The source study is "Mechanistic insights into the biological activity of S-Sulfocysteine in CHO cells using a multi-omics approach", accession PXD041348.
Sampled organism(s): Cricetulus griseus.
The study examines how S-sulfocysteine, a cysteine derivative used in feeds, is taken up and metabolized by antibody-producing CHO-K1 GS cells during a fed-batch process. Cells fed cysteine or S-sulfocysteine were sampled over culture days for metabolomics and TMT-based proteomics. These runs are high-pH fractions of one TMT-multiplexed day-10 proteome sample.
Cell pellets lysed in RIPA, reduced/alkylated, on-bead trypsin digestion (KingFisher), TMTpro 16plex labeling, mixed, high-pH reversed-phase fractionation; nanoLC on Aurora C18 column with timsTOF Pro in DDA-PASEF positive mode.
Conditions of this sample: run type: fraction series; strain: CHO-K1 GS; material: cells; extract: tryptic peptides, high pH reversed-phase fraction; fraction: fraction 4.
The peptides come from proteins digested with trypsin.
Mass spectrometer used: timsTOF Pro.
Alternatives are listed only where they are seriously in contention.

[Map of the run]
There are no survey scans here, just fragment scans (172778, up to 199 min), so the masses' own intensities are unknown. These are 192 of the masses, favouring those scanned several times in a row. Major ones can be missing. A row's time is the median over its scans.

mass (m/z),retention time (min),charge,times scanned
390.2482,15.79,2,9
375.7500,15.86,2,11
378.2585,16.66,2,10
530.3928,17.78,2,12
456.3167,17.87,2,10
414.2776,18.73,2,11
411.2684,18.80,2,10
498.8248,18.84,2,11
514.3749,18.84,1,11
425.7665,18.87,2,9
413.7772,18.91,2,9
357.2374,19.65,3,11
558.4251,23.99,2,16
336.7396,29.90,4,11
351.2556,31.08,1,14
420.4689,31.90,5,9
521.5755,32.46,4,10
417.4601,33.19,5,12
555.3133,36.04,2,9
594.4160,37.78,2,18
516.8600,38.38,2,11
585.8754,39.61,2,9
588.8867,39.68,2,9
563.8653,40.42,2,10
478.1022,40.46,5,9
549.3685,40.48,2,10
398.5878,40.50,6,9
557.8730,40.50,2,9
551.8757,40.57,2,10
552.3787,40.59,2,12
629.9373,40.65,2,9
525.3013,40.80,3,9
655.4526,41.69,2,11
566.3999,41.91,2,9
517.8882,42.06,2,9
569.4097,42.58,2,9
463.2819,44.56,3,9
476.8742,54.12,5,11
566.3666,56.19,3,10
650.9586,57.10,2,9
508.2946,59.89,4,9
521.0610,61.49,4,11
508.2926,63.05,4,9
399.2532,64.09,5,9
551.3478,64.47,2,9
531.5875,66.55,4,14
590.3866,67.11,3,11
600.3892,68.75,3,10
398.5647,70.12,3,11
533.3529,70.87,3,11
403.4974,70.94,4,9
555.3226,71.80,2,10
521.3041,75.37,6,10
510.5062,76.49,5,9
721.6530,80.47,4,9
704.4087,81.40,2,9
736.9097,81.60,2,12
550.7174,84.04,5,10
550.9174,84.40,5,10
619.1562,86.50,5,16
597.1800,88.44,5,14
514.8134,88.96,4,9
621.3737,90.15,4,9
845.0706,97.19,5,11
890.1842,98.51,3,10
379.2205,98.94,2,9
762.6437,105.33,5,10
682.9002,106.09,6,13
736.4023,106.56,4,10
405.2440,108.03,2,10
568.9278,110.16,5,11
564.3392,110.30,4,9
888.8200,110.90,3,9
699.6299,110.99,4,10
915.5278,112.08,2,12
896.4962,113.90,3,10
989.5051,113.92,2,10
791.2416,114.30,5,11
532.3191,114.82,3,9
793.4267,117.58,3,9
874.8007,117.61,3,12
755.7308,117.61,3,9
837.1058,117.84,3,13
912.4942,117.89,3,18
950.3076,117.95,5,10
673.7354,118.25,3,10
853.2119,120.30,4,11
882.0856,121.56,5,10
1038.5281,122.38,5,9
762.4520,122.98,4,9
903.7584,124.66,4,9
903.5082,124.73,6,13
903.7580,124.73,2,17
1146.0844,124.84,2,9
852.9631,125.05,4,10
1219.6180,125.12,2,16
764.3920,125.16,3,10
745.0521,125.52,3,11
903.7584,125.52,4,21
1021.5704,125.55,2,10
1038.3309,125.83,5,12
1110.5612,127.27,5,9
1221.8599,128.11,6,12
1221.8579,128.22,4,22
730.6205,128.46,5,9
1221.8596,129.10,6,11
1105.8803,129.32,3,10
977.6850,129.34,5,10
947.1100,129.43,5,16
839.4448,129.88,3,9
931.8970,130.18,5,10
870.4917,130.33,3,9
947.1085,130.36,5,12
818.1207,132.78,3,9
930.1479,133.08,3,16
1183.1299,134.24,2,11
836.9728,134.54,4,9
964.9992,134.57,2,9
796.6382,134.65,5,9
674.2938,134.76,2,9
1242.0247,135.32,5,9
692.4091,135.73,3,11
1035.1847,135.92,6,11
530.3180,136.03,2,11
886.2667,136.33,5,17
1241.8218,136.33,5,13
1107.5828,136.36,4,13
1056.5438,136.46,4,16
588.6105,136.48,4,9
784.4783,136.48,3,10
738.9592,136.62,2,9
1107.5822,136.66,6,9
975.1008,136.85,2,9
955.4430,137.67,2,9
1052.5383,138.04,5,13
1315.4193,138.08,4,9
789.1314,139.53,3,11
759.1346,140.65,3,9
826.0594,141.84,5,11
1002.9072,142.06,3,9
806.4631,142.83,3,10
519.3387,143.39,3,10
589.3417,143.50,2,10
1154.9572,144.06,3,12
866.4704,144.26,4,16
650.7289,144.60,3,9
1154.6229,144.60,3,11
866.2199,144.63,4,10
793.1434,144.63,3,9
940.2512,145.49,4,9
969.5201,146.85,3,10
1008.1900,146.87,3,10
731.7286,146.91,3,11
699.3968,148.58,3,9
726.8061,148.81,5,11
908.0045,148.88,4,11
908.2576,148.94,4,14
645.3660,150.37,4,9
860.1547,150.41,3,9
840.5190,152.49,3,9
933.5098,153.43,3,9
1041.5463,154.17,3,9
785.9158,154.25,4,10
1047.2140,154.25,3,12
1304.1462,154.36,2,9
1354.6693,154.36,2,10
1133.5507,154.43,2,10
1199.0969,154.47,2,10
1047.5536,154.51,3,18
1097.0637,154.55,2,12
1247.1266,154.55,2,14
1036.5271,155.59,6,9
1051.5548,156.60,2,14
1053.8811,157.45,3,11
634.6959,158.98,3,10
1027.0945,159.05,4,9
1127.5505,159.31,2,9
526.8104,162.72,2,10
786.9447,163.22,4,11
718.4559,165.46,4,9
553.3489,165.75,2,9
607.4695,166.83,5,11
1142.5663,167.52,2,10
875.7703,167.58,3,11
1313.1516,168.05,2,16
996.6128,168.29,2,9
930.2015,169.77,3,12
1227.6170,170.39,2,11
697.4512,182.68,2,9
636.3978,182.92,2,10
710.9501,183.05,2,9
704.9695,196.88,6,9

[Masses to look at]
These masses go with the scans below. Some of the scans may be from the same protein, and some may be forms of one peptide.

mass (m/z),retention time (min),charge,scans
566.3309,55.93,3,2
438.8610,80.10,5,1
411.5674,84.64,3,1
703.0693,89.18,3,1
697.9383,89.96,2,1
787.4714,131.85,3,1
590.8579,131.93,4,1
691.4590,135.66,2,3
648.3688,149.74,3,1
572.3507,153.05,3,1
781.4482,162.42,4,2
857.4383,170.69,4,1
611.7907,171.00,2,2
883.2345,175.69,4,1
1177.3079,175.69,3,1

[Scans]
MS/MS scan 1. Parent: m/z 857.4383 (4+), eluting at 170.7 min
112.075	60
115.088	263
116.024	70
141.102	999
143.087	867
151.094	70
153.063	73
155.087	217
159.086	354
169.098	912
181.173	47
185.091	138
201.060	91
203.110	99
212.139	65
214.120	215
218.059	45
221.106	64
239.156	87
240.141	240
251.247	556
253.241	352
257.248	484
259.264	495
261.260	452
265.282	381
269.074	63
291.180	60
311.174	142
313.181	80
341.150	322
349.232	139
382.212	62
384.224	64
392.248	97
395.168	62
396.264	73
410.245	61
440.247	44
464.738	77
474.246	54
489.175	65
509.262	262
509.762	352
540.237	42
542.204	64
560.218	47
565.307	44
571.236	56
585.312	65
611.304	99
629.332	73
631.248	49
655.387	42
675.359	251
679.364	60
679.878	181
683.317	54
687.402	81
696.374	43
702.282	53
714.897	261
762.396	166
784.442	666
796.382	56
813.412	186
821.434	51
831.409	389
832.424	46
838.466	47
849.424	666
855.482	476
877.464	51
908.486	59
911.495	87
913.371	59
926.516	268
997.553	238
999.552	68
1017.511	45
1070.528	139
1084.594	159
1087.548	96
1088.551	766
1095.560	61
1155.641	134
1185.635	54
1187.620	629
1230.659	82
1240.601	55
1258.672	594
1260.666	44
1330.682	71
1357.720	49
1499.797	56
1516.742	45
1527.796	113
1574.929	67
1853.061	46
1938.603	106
Candidate: [TMTpro]-SPGESSPAAVAVAAAAAAAGC[Carbamidomethyl]EAASAAAPAAALWR
Assignment confidence: 0.99
What each peak is: int. AAA (214.120) | b1 (392.248) | b4 (675.359) | y6 (687.402) | b5 (762.396) | y7 (784.442) | a6 (821.434) | b6-H2O (831.409) | y8-NH3 (838.466) | b6 (849.424) | y8 (855.482) | y9 (926.516) | y10 (997.553) | b8 (1017.511) | b9-H2O (1070.528) | y11 (1084.594) | b9 (1088.551) | y12 (1155.641) | b10 (1187.620) | a11 (1230.659) | b11 (1258.672) | b12 (1357.720) | b14 (1499.797)

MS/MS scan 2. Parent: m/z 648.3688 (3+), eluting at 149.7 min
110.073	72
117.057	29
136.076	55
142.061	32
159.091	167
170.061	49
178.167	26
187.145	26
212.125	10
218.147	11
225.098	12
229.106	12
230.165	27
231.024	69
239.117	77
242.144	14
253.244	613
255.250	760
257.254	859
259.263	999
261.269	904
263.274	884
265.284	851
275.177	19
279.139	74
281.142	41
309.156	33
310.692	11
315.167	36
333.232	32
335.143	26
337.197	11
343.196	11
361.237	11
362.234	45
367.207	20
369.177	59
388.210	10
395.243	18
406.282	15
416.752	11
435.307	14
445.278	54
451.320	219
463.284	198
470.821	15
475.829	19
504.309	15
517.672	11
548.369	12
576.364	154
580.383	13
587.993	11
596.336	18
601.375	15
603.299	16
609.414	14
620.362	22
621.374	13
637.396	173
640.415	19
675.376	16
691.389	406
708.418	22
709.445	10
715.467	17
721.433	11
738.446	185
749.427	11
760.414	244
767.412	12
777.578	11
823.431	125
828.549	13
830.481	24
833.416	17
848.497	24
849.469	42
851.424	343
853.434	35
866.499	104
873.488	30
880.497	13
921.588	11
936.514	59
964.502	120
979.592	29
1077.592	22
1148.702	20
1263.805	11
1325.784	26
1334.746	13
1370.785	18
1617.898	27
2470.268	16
Candidate: [TMTpro]-GTLDC[Carbamidomethyl]LLQTWK[TMTpro]
Assignment confidence: 0.99
What each peak is: imm. W (159.091) | y2-NH3++ (310.692) | int. LQT (343.196) | b1 (362.234) | b2-H2O (445.278) | y1 (451.320) | b2 (463.284) | a3 (548.369) | b3 (576.364) | y2-NH3 (620.362) | y2 (637.396) | y8-H2O++ (675.376) | b4 (691.389) | y3-NH3 (721.433) | y3 (738.446) | a5 (823.431) | b5-H2O (833.416) | y4-H2O (848.497) | y4-NH3 (849.469) | b5 (851.424) | y4 (866.499) | a6 (936.514) | b6 (964.502) | y5 (979.592) | b7 (1077.592)

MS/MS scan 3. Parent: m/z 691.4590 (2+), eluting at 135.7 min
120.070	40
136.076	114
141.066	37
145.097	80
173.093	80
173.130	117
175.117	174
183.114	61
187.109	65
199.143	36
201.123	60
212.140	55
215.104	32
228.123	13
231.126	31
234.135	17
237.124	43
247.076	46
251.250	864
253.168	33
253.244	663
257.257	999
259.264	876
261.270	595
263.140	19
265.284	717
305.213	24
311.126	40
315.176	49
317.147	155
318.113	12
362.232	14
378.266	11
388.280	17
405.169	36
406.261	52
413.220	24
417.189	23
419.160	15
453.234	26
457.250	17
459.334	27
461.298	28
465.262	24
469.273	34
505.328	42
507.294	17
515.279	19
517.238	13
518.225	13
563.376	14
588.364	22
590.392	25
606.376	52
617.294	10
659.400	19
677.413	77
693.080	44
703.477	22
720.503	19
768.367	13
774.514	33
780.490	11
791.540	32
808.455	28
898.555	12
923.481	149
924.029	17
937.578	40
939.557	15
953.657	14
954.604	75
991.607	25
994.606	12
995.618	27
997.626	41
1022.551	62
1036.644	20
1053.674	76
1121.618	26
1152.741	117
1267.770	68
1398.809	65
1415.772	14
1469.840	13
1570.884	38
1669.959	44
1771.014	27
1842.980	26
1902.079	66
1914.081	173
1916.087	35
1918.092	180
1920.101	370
Candidate: unassigned
Seems to contain ions of: [TMTpro]-TVTAMDVVYALK[TMTpro]R, 3+, precursor 692.41. Ions: y1 (175.117) | b2 (505.328) | b3 (606.376) | b4 (677.413) | y3 (720.503) | y4 (791.540) | b5 (808.455) | b6 (923.481) | y5 (954.604) | b7 (1022.551) | y6 (1053.674) | b8 (1121.618) | y7 (1152.741) | y8 (1267.770) | y9 (1398.809) | y10 (1469.840) | y12 (1669.959)

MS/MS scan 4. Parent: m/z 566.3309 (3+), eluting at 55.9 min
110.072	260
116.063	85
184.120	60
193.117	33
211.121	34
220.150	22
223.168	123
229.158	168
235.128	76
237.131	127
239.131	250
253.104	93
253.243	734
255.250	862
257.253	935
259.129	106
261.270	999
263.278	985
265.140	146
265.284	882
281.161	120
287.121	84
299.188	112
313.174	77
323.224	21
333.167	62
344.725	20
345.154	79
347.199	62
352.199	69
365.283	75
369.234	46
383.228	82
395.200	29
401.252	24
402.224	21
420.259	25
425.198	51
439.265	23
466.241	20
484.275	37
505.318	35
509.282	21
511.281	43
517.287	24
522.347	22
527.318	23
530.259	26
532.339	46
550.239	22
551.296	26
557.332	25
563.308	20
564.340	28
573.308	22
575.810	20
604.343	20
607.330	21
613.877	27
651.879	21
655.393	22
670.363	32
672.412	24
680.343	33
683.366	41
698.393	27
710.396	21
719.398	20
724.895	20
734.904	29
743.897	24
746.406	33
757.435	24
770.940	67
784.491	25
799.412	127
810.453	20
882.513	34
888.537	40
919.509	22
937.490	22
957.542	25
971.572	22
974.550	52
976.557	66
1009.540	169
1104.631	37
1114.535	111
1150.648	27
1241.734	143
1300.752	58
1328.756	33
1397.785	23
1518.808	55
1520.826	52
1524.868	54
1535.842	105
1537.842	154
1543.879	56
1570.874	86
Candidate: no peptide assigned

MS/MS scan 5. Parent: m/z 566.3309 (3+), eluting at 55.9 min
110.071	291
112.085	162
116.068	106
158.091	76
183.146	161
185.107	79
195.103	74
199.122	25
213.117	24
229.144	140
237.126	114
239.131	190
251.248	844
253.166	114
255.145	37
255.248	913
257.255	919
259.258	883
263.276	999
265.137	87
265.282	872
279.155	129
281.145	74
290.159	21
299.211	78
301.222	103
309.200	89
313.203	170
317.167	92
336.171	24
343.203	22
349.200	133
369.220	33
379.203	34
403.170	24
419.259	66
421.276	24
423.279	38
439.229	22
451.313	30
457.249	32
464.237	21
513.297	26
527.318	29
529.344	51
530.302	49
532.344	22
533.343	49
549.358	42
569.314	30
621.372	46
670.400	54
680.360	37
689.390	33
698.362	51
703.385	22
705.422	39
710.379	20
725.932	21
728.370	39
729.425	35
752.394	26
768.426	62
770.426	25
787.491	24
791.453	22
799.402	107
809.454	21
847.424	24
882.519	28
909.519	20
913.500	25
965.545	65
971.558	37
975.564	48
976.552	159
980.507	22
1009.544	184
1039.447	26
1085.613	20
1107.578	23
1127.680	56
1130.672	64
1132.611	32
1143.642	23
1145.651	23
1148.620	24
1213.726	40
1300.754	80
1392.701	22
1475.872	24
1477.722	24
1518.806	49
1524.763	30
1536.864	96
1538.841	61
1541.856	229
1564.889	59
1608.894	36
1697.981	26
Candidate: [TMTpro]-NIRPIATGNSPPR
Assignment confidence: 0.75
What each peak is: y1-NH3 (158.091) | y2-NH3 (255.145) | y3 (369.220) | b1 (419.259) | y4-NH3 (439.229) | b7-NH3++ (527.318) | b2 (532.344) | b9++ (621.372) | y7 (728.370) | y8 (799.402) | y10 (1009.544) | b8 (1127.680) | y11-NH3 (1148.620)

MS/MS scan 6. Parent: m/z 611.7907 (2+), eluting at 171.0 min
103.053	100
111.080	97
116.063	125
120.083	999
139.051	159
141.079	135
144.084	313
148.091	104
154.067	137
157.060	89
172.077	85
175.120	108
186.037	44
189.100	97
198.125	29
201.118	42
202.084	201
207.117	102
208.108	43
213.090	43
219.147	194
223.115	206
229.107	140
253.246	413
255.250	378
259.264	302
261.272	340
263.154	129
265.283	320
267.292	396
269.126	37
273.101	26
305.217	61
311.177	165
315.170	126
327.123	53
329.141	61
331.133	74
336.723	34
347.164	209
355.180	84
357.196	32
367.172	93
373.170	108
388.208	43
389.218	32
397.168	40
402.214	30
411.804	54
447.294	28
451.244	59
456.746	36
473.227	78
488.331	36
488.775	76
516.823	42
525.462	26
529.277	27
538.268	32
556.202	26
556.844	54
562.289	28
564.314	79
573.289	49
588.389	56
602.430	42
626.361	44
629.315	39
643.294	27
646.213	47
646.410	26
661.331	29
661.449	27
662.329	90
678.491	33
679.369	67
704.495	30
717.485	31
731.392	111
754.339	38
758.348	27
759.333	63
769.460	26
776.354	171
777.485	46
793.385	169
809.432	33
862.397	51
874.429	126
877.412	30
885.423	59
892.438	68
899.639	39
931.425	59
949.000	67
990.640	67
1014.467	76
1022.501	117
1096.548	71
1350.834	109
Candidate: unidentified

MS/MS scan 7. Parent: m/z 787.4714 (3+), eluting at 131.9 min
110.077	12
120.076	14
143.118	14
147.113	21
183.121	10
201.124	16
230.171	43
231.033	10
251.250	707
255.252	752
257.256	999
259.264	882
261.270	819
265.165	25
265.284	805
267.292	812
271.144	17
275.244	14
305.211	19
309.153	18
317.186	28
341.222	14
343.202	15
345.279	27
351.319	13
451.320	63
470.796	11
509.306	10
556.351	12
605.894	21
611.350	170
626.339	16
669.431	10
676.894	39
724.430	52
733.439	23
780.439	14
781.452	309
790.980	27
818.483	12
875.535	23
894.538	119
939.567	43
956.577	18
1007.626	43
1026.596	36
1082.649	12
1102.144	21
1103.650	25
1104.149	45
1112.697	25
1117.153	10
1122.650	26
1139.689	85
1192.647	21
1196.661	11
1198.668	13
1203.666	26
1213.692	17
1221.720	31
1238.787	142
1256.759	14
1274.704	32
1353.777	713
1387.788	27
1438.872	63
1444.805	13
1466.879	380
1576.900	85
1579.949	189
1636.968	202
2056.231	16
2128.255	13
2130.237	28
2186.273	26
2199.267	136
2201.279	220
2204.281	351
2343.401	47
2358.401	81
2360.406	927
Candidate: [TMTpro]-SK[TMTpro]DSLVDIIGIC[Carbamidomethyl]K[TMTpro]
Assignment confidence: 0.99
What each peak is: cleaved tag (305.211) | y1 (451.320) | y2 (611.350) | y3 (724.430) | y4 (781.452) | b11++ (875.535) | y5 (894.538) | b3 (939.567) | y6 (1007.626) | b4 (1026.596) | y7 (1122.650) | b5 (1139.689) | y8 (1221.720) | b7 (1353.777) | a8 (1438.872) | b8 (1466.879) | b9 (1579.949) | b10 (1636.968) | precursor (2360.406)

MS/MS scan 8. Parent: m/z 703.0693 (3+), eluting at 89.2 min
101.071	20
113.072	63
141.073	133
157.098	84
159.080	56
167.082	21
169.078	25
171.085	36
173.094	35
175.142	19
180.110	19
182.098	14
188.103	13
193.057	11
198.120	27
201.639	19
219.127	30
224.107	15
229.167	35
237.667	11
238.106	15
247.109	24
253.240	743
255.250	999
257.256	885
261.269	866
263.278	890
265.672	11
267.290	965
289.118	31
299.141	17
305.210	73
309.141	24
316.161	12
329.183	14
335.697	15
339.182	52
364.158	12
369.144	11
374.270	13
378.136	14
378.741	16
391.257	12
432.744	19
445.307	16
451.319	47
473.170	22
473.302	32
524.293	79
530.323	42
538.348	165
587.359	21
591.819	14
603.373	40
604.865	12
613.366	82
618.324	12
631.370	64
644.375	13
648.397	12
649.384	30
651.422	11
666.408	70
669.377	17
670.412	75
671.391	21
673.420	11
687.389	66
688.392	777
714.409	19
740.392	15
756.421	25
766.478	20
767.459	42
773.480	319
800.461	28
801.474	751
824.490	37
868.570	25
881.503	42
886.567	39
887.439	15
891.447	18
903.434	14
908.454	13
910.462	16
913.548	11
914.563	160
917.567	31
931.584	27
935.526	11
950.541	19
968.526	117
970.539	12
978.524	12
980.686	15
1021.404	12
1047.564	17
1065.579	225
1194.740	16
Candidate: [TMTpro]-PAGTGLLQPSGGTQSK[TMTpro]
Assignment confidence: 0.99
What each peak is: imm. Q (101.071) | int. GTGL (329.183) | a1 (374.270) | y6-NH3++ (432.744) | a2 (445.307) | y1 (451.319) | b2 (473.302) | y8-H2O++ (524.293) | b3 (530.323) | y2 (538.348) | a4 (603.373) | b4-H2O (613.366) | b4 (631.370) | y3-H2O (648.397) | y3-NH3 (649.384) | y3 (666.408) | b5 (688.392) | y4 (767.459) | a6 (773.480) | b6 (801.474) | y6 (881.503) | a7 (886.567) | b7 (914.563) | y7 (968.526) | y8-H2O (1047.564) | y8 (1065.579)

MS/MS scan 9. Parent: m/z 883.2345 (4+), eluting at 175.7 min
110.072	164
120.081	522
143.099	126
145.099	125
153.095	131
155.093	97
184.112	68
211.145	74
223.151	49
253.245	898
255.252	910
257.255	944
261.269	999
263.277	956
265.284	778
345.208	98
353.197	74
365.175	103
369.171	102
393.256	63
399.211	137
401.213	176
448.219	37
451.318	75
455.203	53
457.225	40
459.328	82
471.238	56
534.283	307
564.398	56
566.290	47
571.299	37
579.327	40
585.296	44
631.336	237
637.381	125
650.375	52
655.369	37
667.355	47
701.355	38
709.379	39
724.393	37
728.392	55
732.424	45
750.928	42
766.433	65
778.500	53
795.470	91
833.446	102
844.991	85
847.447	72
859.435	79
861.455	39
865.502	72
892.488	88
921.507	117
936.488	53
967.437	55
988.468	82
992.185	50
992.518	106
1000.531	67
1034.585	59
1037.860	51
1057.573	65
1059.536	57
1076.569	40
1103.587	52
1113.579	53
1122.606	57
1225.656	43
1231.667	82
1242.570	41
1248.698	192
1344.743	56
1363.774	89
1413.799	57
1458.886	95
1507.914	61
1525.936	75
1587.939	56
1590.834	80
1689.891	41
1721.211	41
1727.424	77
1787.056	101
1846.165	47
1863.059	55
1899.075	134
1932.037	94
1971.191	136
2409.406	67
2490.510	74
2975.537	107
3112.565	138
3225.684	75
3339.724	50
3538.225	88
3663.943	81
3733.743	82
Candidate: [TMTpro]-LLMSDGLNTLSSFMLATQLNPLVEGEK[TMTpro]
Assignment confidence: 0.90
What each peak is: imm. F (120.081) | y1 (451.318) | y3 (637.381) | y4 (766.433) | y5 (865.502) | b6 (921.507) | b7 (1034.585) | b9-H2O (1231.667) | b10-H2O (1344.743) | y10-NH3 (1413.799) | y26 (3112.565)

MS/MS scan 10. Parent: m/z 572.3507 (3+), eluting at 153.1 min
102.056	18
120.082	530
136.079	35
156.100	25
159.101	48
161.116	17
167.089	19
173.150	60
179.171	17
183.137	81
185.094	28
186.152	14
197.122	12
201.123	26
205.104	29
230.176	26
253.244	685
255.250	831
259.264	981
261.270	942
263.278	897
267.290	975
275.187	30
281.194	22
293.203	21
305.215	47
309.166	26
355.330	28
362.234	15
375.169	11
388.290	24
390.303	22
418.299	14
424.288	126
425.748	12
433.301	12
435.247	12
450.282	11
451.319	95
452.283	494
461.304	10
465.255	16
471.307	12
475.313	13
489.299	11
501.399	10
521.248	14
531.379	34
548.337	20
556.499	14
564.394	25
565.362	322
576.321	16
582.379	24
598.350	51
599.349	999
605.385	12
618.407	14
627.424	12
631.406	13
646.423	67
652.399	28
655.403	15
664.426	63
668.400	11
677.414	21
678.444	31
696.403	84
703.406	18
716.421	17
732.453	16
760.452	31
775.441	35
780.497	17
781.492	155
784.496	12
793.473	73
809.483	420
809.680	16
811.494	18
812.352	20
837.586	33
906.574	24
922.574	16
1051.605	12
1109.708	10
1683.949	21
Candidate: [TMTpro]-FFPLIEVNK[TMTpro]
Assignment confidence: 0.99
What each peak is: imm. E (102.056) | imm. F (120.082) | cleaved tag (305.215) | a1 (424.288) | y1 (451.319) | b1 (452.283) | y2-NH3 (548.337) | y2 (565.362) | b2 (599.349) | y3-H2O (646.423) | y3 (664.426) | a3 (668.400) | b3 (696.403) | a4 (781.492) | y4 (793.473) | b4 (809.483) | b5 (922.574) | b6 (1051.605)

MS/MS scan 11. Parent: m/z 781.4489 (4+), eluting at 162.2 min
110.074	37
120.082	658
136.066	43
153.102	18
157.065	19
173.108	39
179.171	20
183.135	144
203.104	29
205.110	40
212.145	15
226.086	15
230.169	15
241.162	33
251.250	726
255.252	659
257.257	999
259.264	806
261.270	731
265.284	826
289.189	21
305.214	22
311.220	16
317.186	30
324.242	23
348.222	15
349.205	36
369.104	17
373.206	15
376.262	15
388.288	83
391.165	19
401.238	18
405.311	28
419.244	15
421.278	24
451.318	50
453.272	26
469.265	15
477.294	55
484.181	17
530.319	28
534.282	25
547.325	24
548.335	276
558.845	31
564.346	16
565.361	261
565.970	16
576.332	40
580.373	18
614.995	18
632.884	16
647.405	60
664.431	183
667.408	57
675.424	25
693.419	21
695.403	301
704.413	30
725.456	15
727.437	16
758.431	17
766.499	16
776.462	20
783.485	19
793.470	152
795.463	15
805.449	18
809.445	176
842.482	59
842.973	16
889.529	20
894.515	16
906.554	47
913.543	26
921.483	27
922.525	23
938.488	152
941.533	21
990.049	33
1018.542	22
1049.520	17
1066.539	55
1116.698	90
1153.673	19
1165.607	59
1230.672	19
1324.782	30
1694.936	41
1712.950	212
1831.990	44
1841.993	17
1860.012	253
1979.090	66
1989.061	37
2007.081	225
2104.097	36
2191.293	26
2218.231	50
Against scan 10, this peptide measures about 1407.74 Da heavier. Shared peaks include scan 10's y1, y2, y3 and y4. Shifted by that mass: scan 10's b1 to 1860.012 (b11 here), b2 to 2007.081 (b12 here).
Candidate: [TMTpro]-ATAFNEQVDK[TMTpro]FFPLIEVNK[TMTpro]
Assignment confidence: 0.99
What each peak is: imm. F (120.082) | cleaved tag (305.214) | y1 (451.318) | int. PLIE (453.272) | b2 (477.294) | b3-H2O (530.319) | b3 (548.335) | y7++ (558.845) | y2 (565.361) | y3-NH3 (647.405) | y3 (664.431) | a4 (667.408) | b4 (695.403) | y4 (793.470) | b5 (809.445) | y5-NH3 (889.529) | y5 (906.554) | y10-NH3++ (913.543) | b6 (938.488) | b7-NH3 (1049.520) | b7 (1066.539) | y7 (1116.698) | b8 (1165.607) | b10-H2O (1694.936) | b10 (1712.950) | b11-H2O (1841.993) | b11 (1860.012) | a12 (1979.090) | b12-H2O (1989.061) | b12 (2007.081)

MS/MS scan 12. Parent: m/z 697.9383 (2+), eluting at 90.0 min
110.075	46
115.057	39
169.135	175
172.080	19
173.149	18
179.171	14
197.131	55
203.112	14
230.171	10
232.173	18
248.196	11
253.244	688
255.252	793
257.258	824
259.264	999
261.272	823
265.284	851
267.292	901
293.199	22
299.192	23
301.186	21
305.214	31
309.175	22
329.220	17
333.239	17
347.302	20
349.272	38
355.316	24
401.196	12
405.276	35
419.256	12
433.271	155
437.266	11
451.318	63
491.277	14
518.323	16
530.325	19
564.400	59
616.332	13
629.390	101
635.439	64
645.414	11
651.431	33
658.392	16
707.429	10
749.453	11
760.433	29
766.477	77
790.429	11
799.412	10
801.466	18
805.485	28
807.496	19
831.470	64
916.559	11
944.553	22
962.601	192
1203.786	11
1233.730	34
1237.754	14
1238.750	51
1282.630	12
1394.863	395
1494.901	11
Candidate: [TMTpro]-QPVMAIK[TMTpro]
Assignment confidence: 0.90
What each peak is: cleaved tag (305.214) | a1 (405.276) | b1 (433.271) | y1 (451.318) | b2 (530.325) | y2 (564.400) | b3 (629.390) | y3 (635.439) | y4-NH3 (749.453) | b4 (760.433) | y4 (766.477) | b5 (831.470) | a6 (916.559) | b6 (944.553) | y6 (962.601) | precursor (1394.863)

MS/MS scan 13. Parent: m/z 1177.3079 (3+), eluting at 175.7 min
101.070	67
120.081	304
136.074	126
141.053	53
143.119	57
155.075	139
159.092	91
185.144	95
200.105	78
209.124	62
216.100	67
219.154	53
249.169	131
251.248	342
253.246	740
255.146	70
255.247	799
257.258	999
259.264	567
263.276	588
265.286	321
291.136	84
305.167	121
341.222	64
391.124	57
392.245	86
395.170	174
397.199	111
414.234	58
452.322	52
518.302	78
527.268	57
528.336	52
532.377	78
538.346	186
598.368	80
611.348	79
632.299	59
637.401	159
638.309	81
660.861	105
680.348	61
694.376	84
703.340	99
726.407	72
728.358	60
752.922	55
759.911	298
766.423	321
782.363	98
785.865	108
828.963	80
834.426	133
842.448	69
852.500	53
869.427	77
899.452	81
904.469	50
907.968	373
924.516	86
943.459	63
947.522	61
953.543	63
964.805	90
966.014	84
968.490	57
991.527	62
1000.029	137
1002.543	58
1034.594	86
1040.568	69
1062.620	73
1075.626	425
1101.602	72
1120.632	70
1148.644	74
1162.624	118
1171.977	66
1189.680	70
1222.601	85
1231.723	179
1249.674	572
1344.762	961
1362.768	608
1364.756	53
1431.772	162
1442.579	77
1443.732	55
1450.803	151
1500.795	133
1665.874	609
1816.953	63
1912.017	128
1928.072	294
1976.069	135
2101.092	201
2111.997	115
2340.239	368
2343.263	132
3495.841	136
Candidate: [TMTpro]-LLMSDGLNTLSSFMLATQLNPLVEGEK[TMTpro]
Assignment confidence: 0.90
What each peak is: imm. Q (101.070) | imm. F (120.081) | int. LATQ (414.234) | y4 (766.423) | b7 (1034.594) | y7 (1075.626) | b8 (1148.644) | y8 (1189.680) | b9 (1249.674) | b10-H2O (1344.762) | b10 (1362.768) | b11-H2O (1431.772) | b13-H2O (1665.874) | y15-H2O (1976.069)

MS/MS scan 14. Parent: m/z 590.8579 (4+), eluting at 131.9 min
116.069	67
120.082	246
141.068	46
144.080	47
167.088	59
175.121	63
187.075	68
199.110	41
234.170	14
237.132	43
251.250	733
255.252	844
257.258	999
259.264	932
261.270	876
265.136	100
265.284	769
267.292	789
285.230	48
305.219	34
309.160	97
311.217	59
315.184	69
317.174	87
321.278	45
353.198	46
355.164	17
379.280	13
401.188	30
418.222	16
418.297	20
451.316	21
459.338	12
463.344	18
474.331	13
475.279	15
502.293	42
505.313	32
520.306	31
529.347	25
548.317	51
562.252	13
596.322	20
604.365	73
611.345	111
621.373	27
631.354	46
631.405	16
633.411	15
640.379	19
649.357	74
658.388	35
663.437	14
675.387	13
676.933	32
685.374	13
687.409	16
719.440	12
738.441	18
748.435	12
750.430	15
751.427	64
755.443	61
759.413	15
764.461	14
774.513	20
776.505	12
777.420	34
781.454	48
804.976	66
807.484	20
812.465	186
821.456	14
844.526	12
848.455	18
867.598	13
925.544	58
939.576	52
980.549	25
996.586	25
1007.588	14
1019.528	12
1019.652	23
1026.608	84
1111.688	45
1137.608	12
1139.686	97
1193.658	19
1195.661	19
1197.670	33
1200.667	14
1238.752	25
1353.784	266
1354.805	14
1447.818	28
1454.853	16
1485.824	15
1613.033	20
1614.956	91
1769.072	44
The same neutral mass as scan 7, at another charge and at about the same time. The peaks in common include scan 7's b3, b4, b5, b7, y1, y2 and y4.
Candidate: [TMTpro]-SK[TMTpro]DSLVDIIGIC[Carbamidomethyl]K[TMTpro]
Assignment confidence: 0.90
What each peak is: y1 (451.316) | y2 (611.345) | y4 (781.454) | b3 (939.576) | b4 (1026.608) | a5 (1111.688) | b5 (1139.686) | b6 (1238.752) | b7 (1353.784)
Probable co-eluting peptide: [TMTpro]-GWTQALGPEQLLR, 3+, precursor 591.67. Ions: y4 (529.347) | b2 (548.317) | b3 (649.357) | y5 (658.388) | y6 (755.443) | b4 (777.420) | y7 (812.465) | b5 (848.455) | y8 (925.544) | y9 (996.586)

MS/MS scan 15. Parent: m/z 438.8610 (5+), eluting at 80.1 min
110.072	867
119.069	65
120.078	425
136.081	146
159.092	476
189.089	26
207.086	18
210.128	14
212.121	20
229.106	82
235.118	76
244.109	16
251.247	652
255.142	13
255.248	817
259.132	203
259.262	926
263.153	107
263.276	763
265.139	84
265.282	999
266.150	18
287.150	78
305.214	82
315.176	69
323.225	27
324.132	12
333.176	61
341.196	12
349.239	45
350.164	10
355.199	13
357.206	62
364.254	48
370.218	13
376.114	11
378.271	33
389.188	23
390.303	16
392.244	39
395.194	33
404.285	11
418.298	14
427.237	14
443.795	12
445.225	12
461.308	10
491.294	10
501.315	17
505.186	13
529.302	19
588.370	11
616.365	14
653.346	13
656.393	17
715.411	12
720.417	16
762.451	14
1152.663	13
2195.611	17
Candidate: no confident match

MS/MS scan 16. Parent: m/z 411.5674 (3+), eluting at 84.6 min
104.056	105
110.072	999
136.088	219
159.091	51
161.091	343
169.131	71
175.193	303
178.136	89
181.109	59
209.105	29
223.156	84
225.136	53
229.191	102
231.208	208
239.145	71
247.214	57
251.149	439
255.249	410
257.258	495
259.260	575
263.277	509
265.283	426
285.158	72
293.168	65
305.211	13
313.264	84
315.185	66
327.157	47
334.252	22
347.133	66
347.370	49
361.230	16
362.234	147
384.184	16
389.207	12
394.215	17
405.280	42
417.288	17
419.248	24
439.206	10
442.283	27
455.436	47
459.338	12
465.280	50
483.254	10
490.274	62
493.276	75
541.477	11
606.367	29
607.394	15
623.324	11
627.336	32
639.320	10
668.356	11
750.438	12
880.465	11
Candidate: [TMTpro]-GMLHALMR
Assignment confidence: 0.95
What each peak is: imm. H (110.072) | cleaved tag (305.211) | b1 (362.234) | y3 (419.248) | a2 (465.280) | y4 (490.274) | b2 (493.276) | b3 (606.367) | y5 (627.336)

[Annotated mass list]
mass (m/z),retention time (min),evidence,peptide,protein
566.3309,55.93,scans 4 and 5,[TMTpro]-NIRPIATGNSPPR (uncertain),"Rpa1, if the peptide is right"
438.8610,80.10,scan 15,unknown,-
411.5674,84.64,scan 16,[TMTpro]-GMLHALMR,Slc25a30
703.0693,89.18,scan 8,[TMTpro]-PAGTGLLQPSGGTQSK[TMTpro],Rpa1
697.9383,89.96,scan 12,[TMTpro]-QPVMAIK[TMTpro],Rpa1
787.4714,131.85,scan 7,[TMTpro]-SK[TMTpro]DSLVDIIGIC[Carbamidomethyl]K[TMTpro],Rpa1
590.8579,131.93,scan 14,[TMTpro]-SK[TMTpro]DSLVDIIGIC[Carbamidomethyl]K[TMTpro],Rpa1
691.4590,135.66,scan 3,unknown,-
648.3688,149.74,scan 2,[TMTpro]-GTLDC[Carbamidomethyl]LLQTWK[TMTpro],Slc25a30
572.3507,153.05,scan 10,[TMTpro]-FFPLIEVNK[TMTpro],Rpa1
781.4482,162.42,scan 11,[TMTpro]-ATAFNEQVDK[TMTpro]FFPLIEVNK[TMTpro],Rpa1
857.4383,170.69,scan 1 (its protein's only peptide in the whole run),[TMTpro]-SPGESSPAAVAVAAAAAAAGC[Carbamidomethyl]EAASAAAPAAALWR,protein acetyllysine N-acetyltransferase (A0A8C2QH25) (rests on one peptide)
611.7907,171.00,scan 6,unknown,-
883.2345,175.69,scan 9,[TMTpro]-LLMSDGLNTLSSFMLATQLNPLVEGEK[TMTpro],Rpa1
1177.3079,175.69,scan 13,[TMTpro]-LLMSDGLNTLSSFMLATQLNPLVEGEK[TMTpro],Rpa1

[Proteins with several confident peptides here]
- Scans 2 and 16: 2 peptides of Kidney mitochondrial carrier protein 1 (Slc25a30, A0A8C2LQV5). These scans cover residues 51-58 and 244-254 of its 291 residues.
- Scans 7, 8, 9, 10, 11, 12, 13 and 14: 6 peptides of Replication protein A subunit (Rpa1, A0A8C2LNG9). These scans cover residues 44-70, 173-188, 240-258, 317-329 and 378-384 of its 619 residues. Scan 5 may belong here too.